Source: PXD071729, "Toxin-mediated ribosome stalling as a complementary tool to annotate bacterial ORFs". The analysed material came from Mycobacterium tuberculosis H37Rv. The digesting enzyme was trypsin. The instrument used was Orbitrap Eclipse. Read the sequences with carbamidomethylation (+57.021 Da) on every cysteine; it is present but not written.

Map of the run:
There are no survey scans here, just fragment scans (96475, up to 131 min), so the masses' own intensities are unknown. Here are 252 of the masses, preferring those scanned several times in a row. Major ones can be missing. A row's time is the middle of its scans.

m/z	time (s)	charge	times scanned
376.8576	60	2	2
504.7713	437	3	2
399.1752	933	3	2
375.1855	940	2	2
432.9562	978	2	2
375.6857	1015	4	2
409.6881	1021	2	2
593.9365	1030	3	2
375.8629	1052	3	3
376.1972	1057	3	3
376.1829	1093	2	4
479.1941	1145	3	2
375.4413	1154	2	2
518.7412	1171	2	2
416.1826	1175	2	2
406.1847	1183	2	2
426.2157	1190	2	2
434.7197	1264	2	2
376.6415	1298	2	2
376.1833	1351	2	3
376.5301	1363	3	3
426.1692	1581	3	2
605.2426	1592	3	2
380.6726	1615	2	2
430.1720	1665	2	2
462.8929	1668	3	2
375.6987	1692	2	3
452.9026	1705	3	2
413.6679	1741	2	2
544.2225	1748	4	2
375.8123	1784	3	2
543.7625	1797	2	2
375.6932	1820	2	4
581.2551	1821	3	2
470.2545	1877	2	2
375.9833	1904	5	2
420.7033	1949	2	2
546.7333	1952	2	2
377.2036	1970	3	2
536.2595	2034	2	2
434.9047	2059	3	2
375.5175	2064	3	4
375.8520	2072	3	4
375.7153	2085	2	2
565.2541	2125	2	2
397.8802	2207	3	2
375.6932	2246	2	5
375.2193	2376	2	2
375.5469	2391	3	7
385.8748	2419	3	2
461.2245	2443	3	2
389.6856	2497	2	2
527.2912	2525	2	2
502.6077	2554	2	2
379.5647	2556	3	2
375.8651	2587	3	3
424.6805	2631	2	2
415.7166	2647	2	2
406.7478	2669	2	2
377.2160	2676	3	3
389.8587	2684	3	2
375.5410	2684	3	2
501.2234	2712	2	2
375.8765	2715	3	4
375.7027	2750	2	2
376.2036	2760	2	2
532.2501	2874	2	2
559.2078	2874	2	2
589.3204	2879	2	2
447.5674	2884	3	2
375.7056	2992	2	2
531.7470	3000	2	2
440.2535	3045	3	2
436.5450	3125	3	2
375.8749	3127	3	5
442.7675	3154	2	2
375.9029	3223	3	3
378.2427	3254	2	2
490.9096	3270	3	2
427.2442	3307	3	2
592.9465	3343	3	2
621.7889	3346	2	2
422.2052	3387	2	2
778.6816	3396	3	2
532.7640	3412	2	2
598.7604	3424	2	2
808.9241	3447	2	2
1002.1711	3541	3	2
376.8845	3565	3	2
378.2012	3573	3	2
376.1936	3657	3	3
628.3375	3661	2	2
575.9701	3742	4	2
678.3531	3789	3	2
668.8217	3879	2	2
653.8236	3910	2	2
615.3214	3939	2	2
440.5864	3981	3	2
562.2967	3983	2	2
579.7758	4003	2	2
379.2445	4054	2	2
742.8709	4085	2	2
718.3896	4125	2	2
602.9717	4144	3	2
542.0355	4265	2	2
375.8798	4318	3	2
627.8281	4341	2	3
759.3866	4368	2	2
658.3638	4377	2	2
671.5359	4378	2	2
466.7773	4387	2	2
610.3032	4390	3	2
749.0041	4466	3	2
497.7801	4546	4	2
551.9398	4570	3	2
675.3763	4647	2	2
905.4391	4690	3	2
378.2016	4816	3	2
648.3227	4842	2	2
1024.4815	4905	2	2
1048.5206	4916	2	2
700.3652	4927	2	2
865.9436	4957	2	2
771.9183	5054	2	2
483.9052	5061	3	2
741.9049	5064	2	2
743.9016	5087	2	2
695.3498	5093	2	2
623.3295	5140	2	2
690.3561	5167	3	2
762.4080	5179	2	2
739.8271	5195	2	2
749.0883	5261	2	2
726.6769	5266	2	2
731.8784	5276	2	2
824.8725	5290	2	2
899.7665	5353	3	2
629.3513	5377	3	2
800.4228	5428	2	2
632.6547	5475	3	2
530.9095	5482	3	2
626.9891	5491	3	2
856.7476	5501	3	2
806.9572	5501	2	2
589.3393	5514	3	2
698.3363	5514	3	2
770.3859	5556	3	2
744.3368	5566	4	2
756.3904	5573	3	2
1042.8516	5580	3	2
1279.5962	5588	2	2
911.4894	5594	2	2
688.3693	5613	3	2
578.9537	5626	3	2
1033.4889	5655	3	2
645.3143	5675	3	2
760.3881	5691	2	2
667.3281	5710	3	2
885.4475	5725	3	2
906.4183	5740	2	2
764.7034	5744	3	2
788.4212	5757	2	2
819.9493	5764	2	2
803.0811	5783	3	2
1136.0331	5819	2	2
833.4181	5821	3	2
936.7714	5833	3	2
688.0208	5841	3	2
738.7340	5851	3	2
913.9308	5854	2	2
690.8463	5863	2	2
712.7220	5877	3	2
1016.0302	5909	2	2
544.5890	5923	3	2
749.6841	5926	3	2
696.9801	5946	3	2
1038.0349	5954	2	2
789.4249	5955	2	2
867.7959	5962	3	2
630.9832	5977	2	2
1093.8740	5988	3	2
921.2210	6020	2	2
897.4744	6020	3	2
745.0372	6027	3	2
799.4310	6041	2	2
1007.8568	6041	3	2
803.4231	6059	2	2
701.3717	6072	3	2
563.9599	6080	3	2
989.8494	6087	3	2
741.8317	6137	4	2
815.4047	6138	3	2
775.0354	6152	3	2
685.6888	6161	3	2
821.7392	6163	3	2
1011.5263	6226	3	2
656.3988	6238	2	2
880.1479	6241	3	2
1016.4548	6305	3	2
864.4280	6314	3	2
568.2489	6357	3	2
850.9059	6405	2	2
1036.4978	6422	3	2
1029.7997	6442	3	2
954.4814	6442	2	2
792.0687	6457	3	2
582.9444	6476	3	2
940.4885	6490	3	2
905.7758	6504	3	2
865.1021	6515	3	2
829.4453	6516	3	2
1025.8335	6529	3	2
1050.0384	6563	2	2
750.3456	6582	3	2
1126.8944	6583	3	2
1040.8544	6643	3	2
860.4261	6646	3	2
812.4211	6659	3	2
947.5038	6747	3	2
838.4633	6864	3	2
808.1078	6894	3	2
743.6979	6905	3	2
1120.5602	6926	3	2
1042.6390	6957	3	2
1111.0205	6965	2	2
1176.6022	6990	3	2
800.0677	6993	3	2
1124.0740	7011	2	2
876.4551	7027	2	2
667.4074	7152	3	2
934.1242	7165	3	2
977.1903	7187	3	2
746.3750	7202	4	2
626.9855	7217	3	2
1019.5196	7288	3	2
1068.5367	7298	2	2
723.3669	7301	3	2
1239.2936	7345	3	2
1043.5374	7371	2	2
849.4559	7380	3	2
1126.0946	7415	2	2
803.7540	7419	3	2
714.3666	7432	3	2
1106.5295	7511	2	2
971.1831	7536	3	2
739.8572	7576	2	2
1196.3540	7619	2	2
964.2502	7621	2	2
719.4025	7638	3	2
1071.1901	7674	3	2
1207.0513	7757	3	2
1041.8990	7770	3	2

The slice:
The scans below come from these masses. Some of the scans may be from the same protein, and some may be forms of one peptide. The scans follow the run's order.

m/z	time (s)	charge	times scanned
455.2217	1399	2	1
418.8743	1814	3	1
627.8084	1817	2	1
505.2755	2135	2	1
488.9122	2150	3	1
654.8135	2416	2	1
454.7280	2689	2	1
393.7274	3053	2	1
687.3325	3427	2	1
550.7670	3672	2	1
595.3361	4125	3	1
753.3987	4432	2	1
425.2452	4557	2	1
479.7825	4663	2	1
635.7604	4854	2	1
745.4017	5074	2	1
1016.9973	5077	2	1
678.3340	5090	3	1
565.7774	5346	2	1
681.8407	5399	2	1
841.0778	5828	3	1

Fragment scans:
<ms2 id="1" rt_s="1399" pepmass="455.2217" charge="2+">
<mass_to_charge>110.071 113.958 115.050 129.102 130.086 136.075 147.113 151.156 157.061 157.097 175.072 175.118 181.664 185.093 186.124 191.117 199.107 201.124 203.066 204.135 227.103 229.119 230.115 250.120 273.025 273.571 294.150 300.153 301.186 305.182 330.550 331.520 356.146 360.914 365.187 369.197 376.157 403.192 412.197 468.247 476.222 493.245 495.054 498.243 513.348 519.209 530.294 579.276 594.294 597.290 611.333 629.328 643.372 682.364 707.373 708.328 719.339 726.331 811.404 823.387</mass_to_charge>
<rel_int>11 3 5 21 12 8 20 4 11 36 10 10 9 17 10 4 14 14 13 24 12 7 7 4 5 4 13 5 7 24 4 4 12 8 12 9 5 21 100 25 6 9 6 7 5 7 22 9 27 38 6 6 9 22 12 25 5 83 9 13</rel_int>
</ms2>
Match: SDLTQAM(ox)K (99%)
Peak assignments:
594.294,y(5)
530.294,y(5)-CH4SO
403.192,y(7)-NH3^2+
129.102,y(1)-H2O
147.113,y(1)
203.066,b(2)
294.150,y(2)
365.187,y(3)
130.086,y(1)-NH3
707.373,y(6)
175.072,a(2)
493.245,y(4)
301.186,y(3)-CH4SO
476.222,y(4)-NH3
Another precursor seems to contribute: SPEEYTGK, 2+, precursor 455.71. Ions: b(2) 185.093, y(2) 204.135, y(3) 305.182, y(4) 468.247, y(5) 597.290, y(6) 726.331, y(7) 823.387

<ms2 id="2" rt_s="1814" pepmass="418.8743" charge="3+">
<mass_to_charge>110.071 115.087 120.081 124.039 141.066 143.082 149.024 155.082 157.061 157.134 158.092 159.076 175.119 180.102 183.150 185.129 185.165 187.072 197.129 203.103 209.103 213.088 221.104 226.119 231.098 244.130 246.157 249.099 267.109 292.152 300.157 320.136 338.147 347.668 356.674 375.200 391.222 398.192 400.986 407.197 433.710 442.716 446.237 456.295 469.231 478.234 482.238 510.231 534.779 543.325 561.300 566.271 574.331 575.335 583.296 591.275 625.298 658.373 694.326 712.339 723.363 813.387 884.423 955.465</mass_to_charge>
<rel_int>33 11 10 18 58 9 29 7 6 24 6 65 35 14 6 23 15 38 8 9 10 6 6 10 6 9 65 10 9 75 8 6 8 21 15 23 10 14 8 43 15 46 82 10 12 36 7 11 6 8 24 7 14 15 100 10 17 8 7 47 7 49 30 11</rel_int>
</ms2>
Match: GELAATEHAEAR (99%)
Peak assignments:
583.296,y(5)
446.237,y(4)
292.152,y(5)^2+
246.157,y(2)
159.076,a(2)
813.387,y(7)
712.339,y(6)
442.716,y(8)^2+
407.197,y(7)^2+
187.072,b(2)
478.234,y(9)^2+
175.119,y(1)
110.071,H immonium
884.423,y(8)
157.134,int LA-CO
375.200,y(3)
185.129,int LA
347.668,y(6)-H2O^2+
433.710,y(8)-H2O^2+
356.674,y(6)^2+
398.192,y(7)-H2O^2+
469.231,y(9)-H2O^2+
955.465,y(9)
115.087,int AA-CO
249.099,int EH-H2O
226.119,int AAT-H2O
209.103,int HA
267.109,int EH
203.103,int TE-CO
143.082,int AA
244.130,int AAT
338.147,int EHA
300.157,b(3)
694.326,y(6)-H2O
566.271,y(5)-NH3
213.088,int TE-H2O
534.779,y(10)^2+
158.092,y(1)-NH3
231.098,int TE
320.136,int EHA-H2O

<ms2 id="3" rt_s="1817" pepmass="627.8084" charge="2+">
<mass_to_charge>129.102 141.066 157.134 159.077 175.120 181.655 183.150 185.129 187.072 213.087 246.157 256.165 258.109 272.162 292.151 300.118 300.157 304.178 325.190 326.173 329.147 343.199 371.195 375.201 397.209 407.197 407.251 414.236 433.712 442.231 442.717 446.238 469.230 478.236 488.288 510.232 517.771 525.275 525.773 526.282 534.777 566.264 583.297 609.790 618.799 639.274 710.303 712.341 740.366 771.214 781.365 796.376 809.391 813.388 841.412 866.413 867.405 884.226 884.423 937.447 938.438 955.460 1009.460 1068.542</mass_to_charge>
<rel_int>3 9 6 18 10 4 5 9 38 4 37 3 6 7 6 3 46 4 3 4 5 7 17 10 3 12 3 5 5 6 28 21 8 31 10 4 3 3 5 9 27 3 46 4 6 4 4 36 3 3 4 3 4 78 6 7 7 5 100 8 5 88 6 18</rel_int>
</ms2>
Same neutral mass as scan 2, in a different charge state and at about the same time. Shared peaks include scan 2's y(6), y(7), y(7)^2+, y(8), y(8)^2+, y(9), y(9)^2+ and y(10)^2+.
Match: GELAATEHAEAR (99%)
Peak assignments:
884.423,y(8)
955.460,y(9)
813.388,y(7)
300.157,b(3)
583.297,y(5)
187.072,b(2)
246.157,y(2)
712.341,y(6)
478.236,y(9)^2+
442.717,y(8)^2+
534.777,y(10)^2+
446.238,y(4)
1068.542,y(10)
159.077,a(2)
371.195,b(4)
407.197,y(7)^2+
175.120,y(1)
375.201,y(3)
185.129,int LA
469.230,y(9)-H2O^2+
937.447,y(9)-H2O
866.413,y(8)-H2O
343.199,a(4)
272.162,a(3)
867.405,y(8)-NH3
442.231,b(5)
618.799,p-H2O^2+
1009.460,b(10)
157.134,int LA-CO
525.773,y(10)-H2O^2+
433.712,y(8)-H2O^2+
414.236,a(5)
938.438,y(9)-NH3
566.264,y(5)-NH3
256.165,int LAA

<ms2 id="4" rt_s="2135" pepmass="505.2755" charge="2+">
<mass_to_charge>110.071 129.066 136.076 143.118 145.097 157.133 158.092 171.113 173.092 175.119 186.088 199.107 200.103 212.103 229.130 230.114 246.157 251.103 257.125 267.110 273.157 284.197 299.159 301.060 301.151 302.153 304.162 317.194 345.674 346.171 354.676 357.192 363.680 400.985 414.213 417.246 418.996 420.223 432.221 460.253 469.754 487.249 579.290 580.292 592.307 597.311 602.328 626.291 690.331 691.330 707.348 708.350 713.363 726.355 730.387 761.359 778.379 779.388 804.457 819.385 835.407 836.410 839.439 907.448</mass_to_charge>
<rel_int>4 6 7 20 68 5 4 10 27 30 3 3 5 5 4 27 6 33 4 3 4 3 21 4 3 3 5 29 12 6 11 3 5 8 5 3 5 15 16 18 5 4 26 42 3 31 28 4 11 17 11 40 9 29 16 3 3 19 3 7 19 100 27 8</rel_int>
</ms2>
Match: AVIEHGLDR (99%)
Peak assignments:
708.350,y(6)-H2O
597.311,y(5)
175.119,y(1)
726.355,y(6)
839.439,y(7)
299.159,y(5)^2+
143.118,a(2)
460.253,y(4)
420.223,y(7)^2+
354.676,y(6)-H2O^2+
171.113,b(2)
469.754,y(8)^2+
363.680,y(6)^2+
304.162,b(6)^2+
158.092,y(1)-NH3
110.071,H immonium
284.197,b(3)
Another precursor seems to contribute: TAGAQFDAAR, 2+, precursor 504.25. Ions: b(2) 173.092, b(3) 230.114, y(2) 246.157, b(4) 301.151, y(3) 317.194, y(4) 432.221, y(5) 579.290, y(6) 707.348, y(8) 835.407

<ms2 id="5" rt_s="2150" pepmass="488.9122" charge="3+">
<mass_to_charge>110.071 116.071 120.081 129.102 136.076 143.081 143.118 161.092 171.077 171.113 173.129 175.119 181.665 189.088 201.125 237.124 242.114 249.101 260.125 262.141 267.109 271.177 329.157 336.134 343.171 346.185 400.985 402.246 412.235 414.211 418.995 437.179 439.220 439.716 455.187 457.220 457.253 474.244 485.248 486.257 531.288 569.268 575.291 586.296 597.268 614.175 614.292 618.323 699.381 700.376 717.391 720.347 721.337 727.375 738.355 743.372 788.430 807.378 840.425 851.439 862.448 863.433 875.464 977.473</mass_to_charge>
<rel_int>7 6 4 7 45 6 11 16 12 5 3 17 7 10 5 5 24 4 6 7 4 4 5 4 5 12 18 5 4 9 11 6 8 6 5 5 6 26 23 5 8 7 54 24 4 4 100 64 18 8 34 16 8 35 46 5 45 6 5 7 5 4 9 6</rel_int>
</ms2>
Match: RGEAAEIYTQNGR (99%)
Peak assignments:
614.292,b(6)
575.291,y(5)
738.355,y(6)
136.076,Y immonium
727.375,b(7)
474.244,y(4)
586.296,a(6)
485.248,b(5)
699.381,a(7)
175.119,y(1)
720.347,y(6)-H2O
346.185,y(3)
414.211,b(4)
851.439,y(7)
143.081,int AA
457.253,a(5)
343.171,b(3)
329.157,y(3)-NH3
457.220,y(4)-NH3
597.268,b(6)-NH3
Another precursor seems to contribute: TSAVSENLR, 2+, precursor 488.76. Ions: b(2) 189.088, b(3) 260.125, y(3) 402.246, y(4) 531.288, y(5) 618.323, y(6) 717.391, y(7) 788.430, y(8) 875.464

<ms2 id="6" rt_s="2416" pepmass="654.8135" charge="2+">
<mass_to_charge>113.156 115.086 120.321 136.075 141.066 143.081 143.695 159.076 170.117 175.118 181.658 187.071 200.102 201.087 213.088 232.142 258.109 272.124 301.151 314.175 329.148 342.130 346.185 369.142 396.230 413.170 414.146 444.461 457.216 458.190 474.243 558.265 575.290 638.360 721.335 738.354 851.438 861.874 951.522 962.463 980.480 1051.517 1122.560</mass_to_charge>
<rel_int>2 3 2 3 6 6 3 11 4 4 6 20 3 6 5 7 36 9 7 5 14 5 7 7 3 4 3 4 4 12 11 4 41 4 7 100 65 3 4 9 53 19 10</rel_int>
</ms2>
Against scan 5, this peptide measures about 156.10 Da lighter. Shared peaks include scan 5's y(1), y(3), y(4), y(5), y(6) and y(7). Shifted by that mass: that scan's b(3) to 187.071 (b(2) here), b(4) to 258.109 (b(3) here), b(5) to 329.148 (b(4) here), b(6) to 458.190 (b(5) here).
Match: GEAAEIYTQNGR (99%)
Peak assignments:
738.354,y(6)
851.438,y(7)
980.480,y(8)
575.290,y(5)
258.109,b(3)
187.071,b(2)
1051.517,y(9)
329.148,b(4)
458.190,b(5)
474.243,y(4)
159.076,a(2)
1122.560,y(10)
272.124,int EAA
962.463,y(8)-H2O
301.151,a(4)
346.185,y(3)
721.335,y(6)-NH3
232.142,y(2)
201.087,int EA
143.081,int AA
175.118,y(1)
558.265,y(5)-NH3
457.216,y(4)-NH3
115.086,int AA-CO
136.075,Y immonium

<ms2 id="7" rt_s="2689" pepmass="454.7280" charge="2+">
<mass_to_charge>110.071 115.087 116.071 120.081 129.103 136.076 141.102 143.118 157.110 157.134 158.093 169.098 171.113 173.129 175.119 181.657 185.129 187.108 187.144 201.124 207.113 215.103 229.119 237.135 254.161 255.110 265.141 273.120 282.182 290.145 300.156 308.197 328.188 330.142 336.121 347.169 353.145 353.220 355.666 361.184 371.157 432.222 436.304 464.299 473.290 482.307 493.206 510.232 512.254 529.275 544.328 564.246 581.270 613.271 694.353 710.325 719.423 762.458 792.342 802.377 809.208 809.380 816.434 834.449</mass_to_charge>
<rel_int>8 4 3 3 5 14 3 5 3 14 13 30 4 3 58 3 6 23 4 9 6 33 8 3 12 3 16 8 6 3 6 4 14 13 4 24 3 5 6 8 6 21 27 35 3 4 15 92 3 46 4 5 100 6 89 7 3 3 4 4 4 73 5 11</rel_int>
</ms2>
Match: VDLAYGDR (99%)
Peak assignments:
581.270,y(5)
510.232,y(4)
694.353,y(6)
809.380,y(7)
175.119,y(1)
215.103,b(2)
347.169,y(3)
187.108,a(2)
493.206,y(4)-NH3
157.134,int LA-CO
328.188,b(3)
136.076,Y immonium
330.142,y(3)-NH3
158.093,y(1)-NH3
201.124,int DL-CO
273.120,y(2)-NH3
229.119,int DL
185.129,int LA
300.156,int DLA
564.246,y(5)-NH3
336.121,int YGD
157.110,y(1)-H2O
290.145,y(2)
Another precursor seems to contribute: RPPLPTGDPAADR, 3+, precursor 454.91. Ions: b(2) 254.161, y(3) 361.184, y(4) 432.222, b(4) 464.299, y(5) 529.275, b(7) 719.423, y(8) 802.377, b(8) 834.449

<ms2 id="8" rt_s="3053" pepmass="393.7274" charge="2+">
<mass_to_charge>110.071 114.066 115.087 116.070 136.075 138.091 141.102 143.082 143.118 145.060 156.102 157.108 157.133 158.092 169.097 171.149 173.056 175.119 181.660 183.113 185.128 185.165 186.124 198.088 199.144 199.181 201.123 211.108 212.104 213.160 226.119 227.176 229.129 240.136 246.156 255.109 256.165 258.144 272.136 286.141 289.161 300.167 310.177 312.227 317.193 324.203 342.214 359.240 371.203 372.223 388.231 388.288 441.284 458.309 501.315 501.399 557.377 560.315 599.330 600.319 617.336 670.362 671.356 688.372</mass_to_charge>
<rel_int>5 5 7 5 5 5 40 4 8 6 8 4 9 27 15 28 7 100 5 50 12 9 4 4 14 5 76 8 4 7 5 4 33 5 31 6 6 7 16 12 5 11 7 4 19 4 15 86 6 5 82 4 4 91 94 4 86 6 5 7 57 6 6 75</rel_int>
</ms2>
Match: DGLLAAAR (95%) or ADVLAAAR (5%)
Peak assignments, assuming the first:
175.119,y(1)
501.315,y(5)
388.231,y(4)
229.129,y(2)-NH3
246.156,y(2)
158.092,y(1)-NH3
317.193,y(3)
286.141,b(3)
300.167,y(3)-NH3
173.056,b(2)
258.144,a(3)
256.165,int LAA
371.203,y(4)-NH3
145.060,a(2)
157.108,y(1)-H2O

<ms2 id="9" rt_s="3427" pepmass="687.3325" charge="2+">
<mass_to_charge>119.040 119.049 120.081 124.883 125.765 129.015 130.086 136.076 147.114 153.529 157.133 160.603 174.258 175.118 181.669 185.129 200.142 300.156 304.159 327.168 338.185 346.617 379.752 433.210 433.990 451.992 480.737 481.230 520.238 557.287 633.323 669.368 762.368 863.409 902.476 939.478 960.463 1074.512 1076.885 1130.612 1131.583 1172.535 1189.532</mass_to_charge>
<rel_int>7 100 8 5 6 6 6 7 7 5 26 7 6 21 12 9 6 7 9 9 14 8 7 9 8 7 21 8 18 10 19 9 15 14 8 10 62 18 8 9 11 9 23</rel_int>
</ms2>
Match: ALDNPTELSEER (99%)
Peak assignments:
960.463,y(8)
157.133,a(2)
1189.532,y(10)
480.737,y(8)^2+
175.118,y(1)
633.323,y(5)
520.238,y(4)
1074.512,y(9)
762.368,y(6)
863.409,y(7)
433.210,y(3)
185.129,b(2)
304.159,y(2)
300.156,b(3)

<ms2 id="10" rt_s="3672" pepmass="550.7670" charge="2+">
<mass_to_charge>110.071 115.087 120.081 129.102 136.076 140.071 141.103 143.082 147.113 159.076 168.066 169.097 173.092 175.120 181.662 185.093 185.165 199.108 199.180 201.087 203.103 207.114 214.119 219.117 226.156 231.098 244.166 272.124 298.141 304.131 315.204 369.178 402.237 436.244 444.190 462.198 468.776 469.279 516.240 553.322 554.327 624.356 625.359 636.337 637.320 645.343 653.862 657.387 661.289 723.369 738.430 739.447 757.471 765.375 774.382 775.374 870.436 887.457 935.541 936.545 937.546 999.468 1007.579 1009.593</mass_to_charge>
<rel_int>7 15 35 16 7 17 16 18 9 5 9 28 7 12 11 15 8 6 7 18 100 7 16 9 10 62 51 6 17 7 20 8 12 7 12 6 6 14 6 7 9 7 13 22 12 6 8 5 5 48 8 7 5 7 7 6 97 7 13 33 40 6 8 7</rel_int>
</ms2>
Match: TEFSSFSAPK (99%)
Peak assignments:
203.103,a(2)
870.436,y(8)
231.098,b(2)
244.166,y(2)
723.369,y(7)
120.081,F immonium
169.097,int AP
636.337,y(6)
315.204,y(3)
141.103,int AP-CO
129.102,y(1)-H2O
402.237,y(4)
226.156,y(2)-H2O
147.113,y(1)
159.076,int SA
Another precursor seems to contribute: AAAEPAEAPTLAGHALR, 3+, precursor 549.29. Ions: b(2) 143.082, y(1) 175.120, b(3) 214.119, y(5) 553.322, y(6) 624.356, y(9) 935.541

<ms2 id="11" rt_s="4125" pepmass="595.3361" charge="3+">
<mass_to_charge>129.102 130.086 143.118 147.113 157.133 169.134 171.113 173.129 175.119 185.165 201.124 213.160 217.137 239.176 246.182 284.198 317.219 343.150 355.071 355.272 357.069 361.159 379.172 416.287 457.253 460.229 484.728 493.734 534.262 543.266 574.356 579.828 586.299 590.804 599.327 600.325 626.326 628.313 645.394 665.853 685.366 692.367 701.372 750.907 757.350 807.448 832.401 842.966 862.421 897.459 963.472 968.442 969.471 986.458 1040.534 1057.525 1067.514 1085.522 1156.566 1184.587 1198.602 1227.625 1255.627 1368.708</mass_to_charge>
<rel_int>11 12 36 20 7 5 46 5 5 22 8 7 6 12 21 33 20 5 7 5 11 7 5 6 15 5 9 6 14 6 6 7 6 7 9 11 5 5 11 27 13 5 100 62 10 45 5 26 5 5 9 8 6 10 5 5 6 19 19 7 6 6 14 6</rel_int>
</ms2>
Match: VALVAGDRDIEAGTVAVK (99%)
Peak assignments:
701.372,y(14)^2+
750.907,y(15)^2+
171.113,b(2)
807.448,y(16)^2+
143.118,a(2)
284.198,b(3)
665.853,y(13)^2+
842.966,y(17)^2+
185.165,int LV-CO
246.182,y(2)
147.113,y(1)
317.219,y(3)
130.086,y(1)-NH3
129.102,y(1)-H2O
645.394,y(7)
201.124,int TV
213.160,int LV
579.828,y(11)^2+
574.356,y(6)
416.287,y(4)
1368.708,b(14)
692.367,y(14)-H2O^2+
173.129,int TV-CO
Another precursor seems to contribute: LMLM(ox)VEPGAGR, 2+, precursor 595.31. Ions: y(1) 175.119, y(5) 457.253, y(6) 586.299, y(7) 685.366, y(8) 832.401

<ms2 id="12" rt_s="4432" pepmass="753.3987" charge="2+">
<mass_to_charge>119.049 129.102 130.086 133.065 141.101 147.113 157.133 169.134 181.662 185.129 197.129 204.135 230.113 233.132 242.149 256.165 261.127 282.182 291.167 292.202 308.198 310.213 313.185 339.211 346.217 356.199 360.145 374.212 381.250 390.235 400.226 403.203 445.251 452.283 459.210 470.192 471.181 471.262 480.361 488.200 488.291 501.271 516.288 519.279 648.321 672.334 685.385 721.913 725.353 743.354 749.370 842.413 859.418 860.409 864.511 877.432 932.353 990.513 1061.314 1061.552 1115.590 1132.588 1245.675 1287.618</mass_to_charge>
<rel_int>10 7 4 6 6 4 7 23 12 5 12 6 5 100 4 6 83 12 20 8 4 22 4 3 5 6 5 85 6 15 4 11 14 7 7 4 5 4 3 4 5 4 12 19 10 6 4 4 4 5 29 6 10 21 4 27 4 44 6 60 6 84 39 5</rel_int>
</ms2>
Match: M(ox)LLAAIQTEEVSGK (99%)
Peak assignments:
233.132,a(2)
374.212,b(3)
1132.588,y(11)
261.127,b(2)
1061.552,y(10)
990.513,y(9)
1245.675,y(12)
749.370,y(7)
877.432,y(8)
310.213,b(3)-CH4SO
860.409,y(8)-NH3
291.167,y(3)
519.279,y(5)
390.235,y(4)
445.251,b(4)
197.129,b(2)-CH4SO
516.288,b(5)
648.321,y(6)
859.418,y(8)-H2O
129.102,y(1)-H2O
157.133,int LA-CO
459.210,int TEEV
381.250,b(4)-CH4SO
204.135,y(2)
256.165,int LAA
356.199,b(3)-H2O
488.291,a(5)
346.217,a(3)
185.129,int LA
230.113,int QT
488.200,int QTEE
147.113,y(1)
501.271,y(5)-H2O
130.086,y(1)-NH3
242.149,int IQ

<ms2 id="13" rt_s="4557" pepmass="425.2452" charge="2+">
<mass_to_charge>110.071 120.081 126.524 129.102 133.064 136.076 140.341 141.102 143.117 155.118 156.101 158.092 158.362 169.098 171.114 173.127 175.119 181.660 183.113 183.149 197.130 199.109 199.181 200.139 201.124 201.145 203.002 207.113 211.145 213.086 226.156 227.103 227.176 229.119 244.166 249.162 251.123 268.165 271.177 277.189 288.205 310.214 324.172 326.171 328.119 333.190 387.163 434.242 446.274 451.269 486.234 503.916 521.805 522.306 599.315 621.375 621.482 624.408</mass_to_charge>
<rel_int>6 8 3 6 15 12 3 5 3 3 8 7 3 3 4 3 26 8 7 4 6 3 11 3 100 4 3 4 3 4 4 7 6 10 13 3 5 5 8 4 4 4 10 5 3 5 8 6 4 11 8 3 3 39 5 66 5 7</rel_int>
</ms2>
Match: DIVAYLR (99%)
Peak assignments:
201.124,a(2)
621.375,y(5)
522.306,y(4)
175.119,y(1)
136.076,Y immonium
451.269,y(3)
229.119,b(2)
271.177,y(2)-NH3
158.092,y(1)-NH3
434.242,y(3)-NH3
171.114,int VA
288.205,y(2)
143.117,int VA-CO

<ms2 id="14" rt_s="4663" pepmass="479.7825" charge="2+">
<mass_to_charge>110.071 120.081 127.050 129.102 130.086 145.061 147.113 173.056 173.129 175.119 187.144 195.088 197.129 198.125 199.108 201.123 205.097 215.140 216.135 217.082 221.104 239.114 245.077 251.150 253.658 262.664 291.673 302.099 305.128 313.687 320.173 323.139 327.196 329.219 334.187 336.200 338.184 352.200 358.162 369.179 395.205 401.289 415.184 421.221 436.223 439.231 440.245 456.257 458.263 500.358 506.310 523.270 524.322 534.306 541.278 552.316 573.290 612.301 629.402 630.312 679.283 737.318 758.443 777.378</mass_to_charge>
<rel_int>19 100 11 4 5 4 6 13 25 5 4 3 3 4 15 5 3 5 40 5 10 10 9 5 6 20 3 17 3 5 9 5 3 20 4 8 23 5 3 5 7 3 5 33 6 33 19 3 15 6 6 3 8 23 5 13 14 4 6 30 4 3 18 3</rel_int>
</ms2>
Match: SLEEVLIR (90%)
Peak assignments:
173.129,a(2)
758.443,y(6)
500.358,y(4)
629.402,y(5)
201.123,b(2)
175.119,y(1)
401.289,y(3)

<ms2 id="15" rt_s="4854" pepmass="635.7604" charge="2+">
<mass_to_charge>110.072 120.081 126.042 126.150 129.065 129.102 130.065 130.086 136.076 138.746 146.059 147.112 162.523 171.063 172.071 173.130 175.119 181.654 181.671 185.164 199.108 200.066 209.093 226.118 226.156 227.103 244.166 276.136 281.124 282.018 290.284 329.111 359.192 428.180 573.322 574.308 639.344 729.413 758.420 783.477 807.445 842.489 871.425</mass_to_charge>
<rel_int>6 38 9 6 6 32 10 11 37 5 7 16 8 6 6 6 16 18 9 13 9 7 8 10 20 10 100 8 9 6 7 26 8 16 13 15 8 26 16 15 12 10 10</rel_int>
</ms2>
Match: no peptide assigned

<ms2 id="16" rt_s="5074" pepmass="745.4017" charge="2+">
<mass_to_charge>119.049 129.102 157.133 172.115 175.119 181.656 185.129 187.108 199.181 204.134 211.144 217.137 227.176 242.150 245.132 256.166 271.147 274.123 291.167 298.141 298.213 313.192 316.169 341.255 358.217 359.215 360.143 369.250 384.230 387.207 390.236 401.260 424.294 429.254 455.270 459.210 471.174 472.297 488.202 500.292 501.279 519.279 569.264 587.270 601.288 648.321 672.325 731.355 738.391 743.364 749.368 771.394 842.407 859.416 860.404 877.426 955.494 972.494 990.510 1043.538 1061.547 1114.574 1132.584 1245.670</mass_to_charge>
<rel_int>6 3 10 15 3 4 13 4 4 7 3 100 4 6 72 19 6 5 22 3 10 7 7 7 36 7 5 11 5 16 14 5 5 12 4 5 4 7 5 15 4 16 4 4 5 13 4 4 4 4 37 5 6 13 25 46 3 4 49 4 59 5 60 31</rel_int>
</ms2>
Against scan 12, this peptide measures about 15.99 Da lighter. Shared peaks include that scan's y(5), y(6), y(7), y(8), y(9), y(10), y(11) and y(12). Shifted by that mass: that scan's b(2) to 245.132, b(3) to 358.217, b(4) to 429.254, b(5) to 500.292.
Match: MLLAAIQTEEVSGK (99%)
Peak assignments:
217.137,a(2)
245.132,b(2)
1132.584,y(11)
1061.547,y(10)
990.510,y(9)
877.426,y(8)
749.368,y(7)
358.217,b(3)
1245.670,y(12)
860.404,y(8)-NH3
291.167,y(3)
256.166,int LAA
519.279,y(5)
500.292,b(5)
390.236,y(4)
859.416,y(8)-H2O
648.321,y(6)
185.129,int LA
429.254,b(4)
369.250,int LLAA
157.133,int LA-CO
298.213,int LLA
472.297,a(5)
204.134,y(2)
242.150,int IQ
488.202,int QTEE
360.143,int TEE
401.260,a(4)
459.210,int TEEV
1114.574,y(11)-H2O
227.176,int LL
187.108,y(2)-NH3
199.181,int LL-CO
1043.538,y(10)-H2O
972.494,y(9)-H2O
731.355,y(7)-H2O
129.102,y(1)-H2O

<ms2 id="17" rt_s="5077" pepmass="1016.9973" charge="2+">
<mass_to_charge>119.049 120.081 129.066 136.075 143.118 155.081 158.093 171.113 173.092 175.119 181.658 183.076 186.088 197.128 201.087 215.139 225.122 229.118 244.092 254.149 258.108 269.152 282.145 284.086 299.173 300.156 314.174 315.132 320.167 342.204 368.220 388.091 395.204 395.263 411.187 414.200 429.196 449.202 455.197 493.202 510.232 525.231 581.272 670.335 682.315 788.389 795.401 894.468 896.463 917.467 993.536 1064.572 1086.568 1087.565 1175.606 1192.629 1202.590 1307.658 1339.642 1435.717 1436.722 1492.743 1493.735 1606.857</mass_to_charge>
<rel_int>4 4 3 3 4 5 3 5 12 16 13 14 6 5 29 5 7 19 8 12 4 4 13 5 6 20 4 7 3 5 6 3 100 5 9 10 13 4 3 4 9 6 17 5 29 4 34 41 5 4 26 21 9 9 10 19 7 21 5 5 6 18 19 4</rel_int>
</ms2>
Match: TAFEFVHDGLGAQSGIGGGGR (90%)
Peak assignments:
175.119,y(1)
173.092,b(2)
1087.565,y(13) isotope
1086.568,y(13)
155.081,b(2)-H2O
120.081,F immonium
449.202,b(4)
788.389,y(9)
158.093,y(1)-NH3
Another precursor seems to contribute: EAVELGQDQAVVITADGYR, 2+, precursor 1017.51. Ions: b(2) 201.087, b(3) 300.156, y(3) 395.204, b(4) 429.196, y(4) 510.232, y(6) 682.315, y(7) 795.401, y(8) 894.468, y(9) 993.536, y(10) 1064.572, y(11) 1192.629, y(12) 1307.658, y(13) 1435.717, y(14) 1492.743

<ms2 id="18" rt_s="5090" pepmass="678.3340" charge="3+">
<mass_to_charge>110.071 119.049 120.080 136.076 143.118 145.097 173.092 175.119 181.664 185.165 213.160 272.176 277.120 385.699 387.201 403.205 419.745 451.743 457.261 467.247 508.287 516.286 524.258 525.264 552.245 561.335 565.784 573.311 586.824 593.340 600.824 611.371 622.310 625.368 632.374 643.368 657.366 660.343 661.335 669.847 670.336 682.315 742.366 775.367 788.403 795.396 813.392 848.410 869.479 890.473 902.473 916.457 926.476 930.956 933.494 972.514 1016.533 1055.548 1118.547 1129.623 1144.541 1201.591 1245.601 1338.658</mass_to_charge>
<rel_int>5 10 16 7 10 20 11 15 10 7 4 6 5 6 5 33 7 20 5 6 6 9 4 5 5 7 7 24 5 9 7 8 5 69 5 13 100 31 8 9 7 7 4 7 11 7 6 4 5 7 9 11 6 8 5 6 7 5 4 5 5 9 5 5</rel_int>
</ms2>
Same neutral mass as scan 17, at another charge and at about the same time. Recurring here: scan 17's b(2), y(1) and y(9).
Match: TAFEFVHDGLGAQSGIGGGGR (99%)
Peak assignments:
403.205,y(5)
660.343,y(8)
573.311,y(7)
145.097,a(2)
120.080,F immonium
175.119,y(1)
788.403,y(9)
173.092,b(2)
916.457,y(11)
516.286,y(6)
1201.591,y(14)
930.956,y(19)^2+
385.699,y(9)-H2O^2+
1338.658,y(15)
1245.601,b(12)
110.071,H immonium
848.410,y(18)-H2O^2+

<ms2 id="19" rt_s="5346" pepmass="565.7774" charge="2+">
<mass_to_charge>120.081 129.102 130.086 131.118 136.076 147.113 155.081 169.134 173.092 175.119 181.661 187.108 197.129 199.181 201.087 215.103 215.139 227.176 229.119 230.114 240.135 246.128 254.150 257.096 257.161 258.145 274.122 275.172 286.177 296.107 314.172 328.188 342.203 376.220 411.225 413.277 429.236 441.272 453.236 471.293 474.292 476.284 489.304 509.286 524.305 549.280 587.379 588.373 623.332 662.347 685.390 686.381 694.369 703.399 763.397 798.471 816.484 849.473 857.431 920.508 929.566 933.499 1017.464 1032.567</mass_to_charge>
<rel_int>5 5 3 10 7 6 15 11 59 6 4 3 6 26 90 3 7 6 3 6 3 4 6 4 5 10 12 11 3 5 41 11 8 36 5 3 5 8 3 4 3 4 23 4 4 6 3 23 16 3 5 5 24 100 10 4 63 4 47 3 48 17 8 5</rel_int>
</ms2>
Match: LCYAGPFFR (99%)
Peak assignments:
857.431,y(7)
694.369,y(6)
623.332,y(5)
274.122,b(2)
1017.464,y(8)
136.076,Y immonium
549.280,y(4)-NH3
175.119,y(1)
120.081,F immonium
246.128,a(2)
Another precursor seems to contribute: AELIDVLTQK, 2+, precursor 565.33. Ions: y(1) 147.113, b(2) 201.087, y(2) 275.172, b(3) 314.172, y(3) 376.220, y(4) 489.304, y(5) 588.373, y(6) 703.399, y(7) 816.484, y(8) 929.566

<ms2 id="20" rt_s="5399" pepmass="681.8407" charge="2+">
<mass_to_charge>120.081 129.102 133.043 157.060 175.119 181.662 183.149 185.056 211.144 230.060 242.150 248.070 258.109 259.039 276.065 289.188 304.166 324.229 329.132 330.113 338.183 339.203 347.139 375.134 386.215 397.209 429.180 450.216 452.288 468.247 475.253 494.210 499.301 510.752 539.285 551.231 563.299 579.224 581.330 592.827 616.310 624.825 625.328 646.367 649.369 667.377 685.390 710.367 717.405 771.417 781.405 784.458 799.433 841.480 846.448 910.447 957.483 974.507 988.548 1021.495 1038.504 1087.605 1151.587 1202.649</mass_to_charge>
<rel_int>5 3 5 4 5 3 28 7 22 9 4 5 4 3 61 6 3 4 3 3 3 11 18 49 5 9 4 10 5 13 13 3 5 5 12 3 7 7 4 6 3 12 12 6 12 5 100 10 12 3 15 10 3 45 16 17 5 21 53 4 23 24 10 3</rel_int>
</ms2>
Match: CDVFGVPLGEAAK (99%)
Peak assignments:
685.390,y(7)
276.065,b(2)
988.548,y(10)
375.134,b(3)
841.480,y(9)
183.149,int PL-CO
211.144,int PL
347.139,a(3)
475.253,y(5)
468.247,int PLGEA
539.285,int PLGEAA
784.458,y(8)
397.209,int PLGE
579.224,b(5)
289.188,y(3)
667.377,y(7)-H2O
120.081,F immonium
248.070,a(2)
133.043,a(1)
258.109,int GEA
304.166,int VFG
129.102,y(1)-H2O
551.231,a(5)
1202.649,y(12)

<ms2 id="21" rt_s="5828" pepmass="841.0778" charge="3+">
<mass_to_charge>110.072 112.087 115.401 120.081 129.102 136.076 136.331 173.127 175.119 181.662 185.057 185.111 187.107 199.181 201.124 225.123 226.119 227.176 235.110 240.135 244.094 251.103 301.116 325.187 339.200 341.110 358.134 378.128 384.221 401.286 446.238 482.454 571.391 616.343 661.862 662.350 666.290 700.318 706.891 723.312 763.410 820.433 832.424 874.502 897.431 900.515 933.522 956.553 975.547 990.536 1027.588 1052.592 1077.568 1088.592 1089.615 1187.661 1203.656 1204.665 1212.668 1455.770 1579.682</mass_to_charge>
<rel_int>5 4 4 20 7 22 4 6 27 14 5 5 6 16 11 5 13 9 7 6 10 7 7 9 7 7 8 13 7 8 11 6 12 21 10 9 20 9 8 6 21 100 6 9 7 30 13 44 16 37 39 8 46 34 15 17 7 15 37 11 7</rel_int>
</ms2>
Match: YDGLM(ox)HQLGGQDLSGIGFGLGVDR (90%)
Peak assignments:
820.433,y(8)
1077.568,y(11)
990.536,y(10)
175.119,y(1)
136.076,Y immonium
616.343,y(6)
763.410,y(7)
120.081,F immonium
666.290,b(12)^2+
933.522,y(9)
446.238,y(4)
358.134,int GGQD
251.103,a(2)
301.116,int GQD
110.072,H immonium
112.087,R-NH3 immonium
Another precursor seems to contribute: LLDQGQAGDNVGLLLR, 2+, precursor 841.47. Ions: b(2) 227.176, y(3) 401.286, y(5) 571.391, y(9) 956.553, y(10) 1027.588, y(12) 1212.668

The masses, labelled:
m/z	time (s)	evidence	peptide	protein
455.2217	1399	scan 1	SDLTQAM(ox)K	Conserved protein (I6X831)
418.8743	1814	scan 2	GELAATEHAEAR	Conserved protein (I6X831)
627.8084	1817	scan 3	GELAATEHAEAR	Conserved protein (I6X831)
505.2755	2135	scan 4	AVIEHGLDR	hisS
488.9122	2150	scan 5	RGEAAEIYTQNGR	Conserved protein (I6X831)
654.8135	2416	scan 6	GEAAEIYTQNGR	Conserved protein (I6X831)
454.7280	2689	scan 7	VDLAYGDR	hisS
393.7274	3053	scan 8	DGLLAAAR	hisS
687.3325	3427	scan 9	ALDNPTELSEER	uvrD1
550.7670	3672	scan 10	TEFSSFSAPK	hisS
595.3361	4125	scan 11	VALVAGDRDIEAGTVAVK	hisS
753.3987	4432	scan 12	M(ox)LLAAIQTEEVSGK	Conserved protein (I6X831)
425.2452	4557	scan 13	DIVAYLR	uvrD1
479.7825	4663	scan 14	SLEEVLIR	uvrD1
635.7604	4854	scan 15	unknown	-
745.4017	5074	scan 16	MLLAAIQTEEVSGK	Conserved protein (I6X831)
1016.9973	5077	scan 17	TAFEFVHDGLGAQSGIGGGGR	hisS
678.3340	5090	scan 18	TAFEFVHDGLGAQSGIGGGGR	hisS
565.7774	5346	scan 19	LCYAGPFFR	hisS
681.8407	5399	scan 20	CDVFGVPLGEAAK	hisS
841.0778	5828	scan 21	YDGLM(ox)HQLGGQDLSGIGFGLGVDR	hisS

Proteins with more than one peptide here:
- Scans 1, 2, 3, 5, 6, 12 and 16: 5 peptides of Conserved protein (Rv3688c, I6X831). These scans cover residues 10-17, 29-42 and 63-87 of its 154 residues.
- Scans 4, 7, 8, 10, 11, 17, 18, 19, 20 and 21: 9 peptides of Histidine--tRNA ligase (hisS, P9WFV5). These scans cover residues 2-11, 29-36, 93-101, 108-116, 267-311, 329-341, 358-365 and 381-398 of its 423 residues.
- Scans 9, 13 and 14: 3 peptides of ATP-dependent DNA helicase UvrD1 (uvrD1, P9WMQ1). These scans cover residues 388-395, 416-422 and 624-635 of its 771 residues.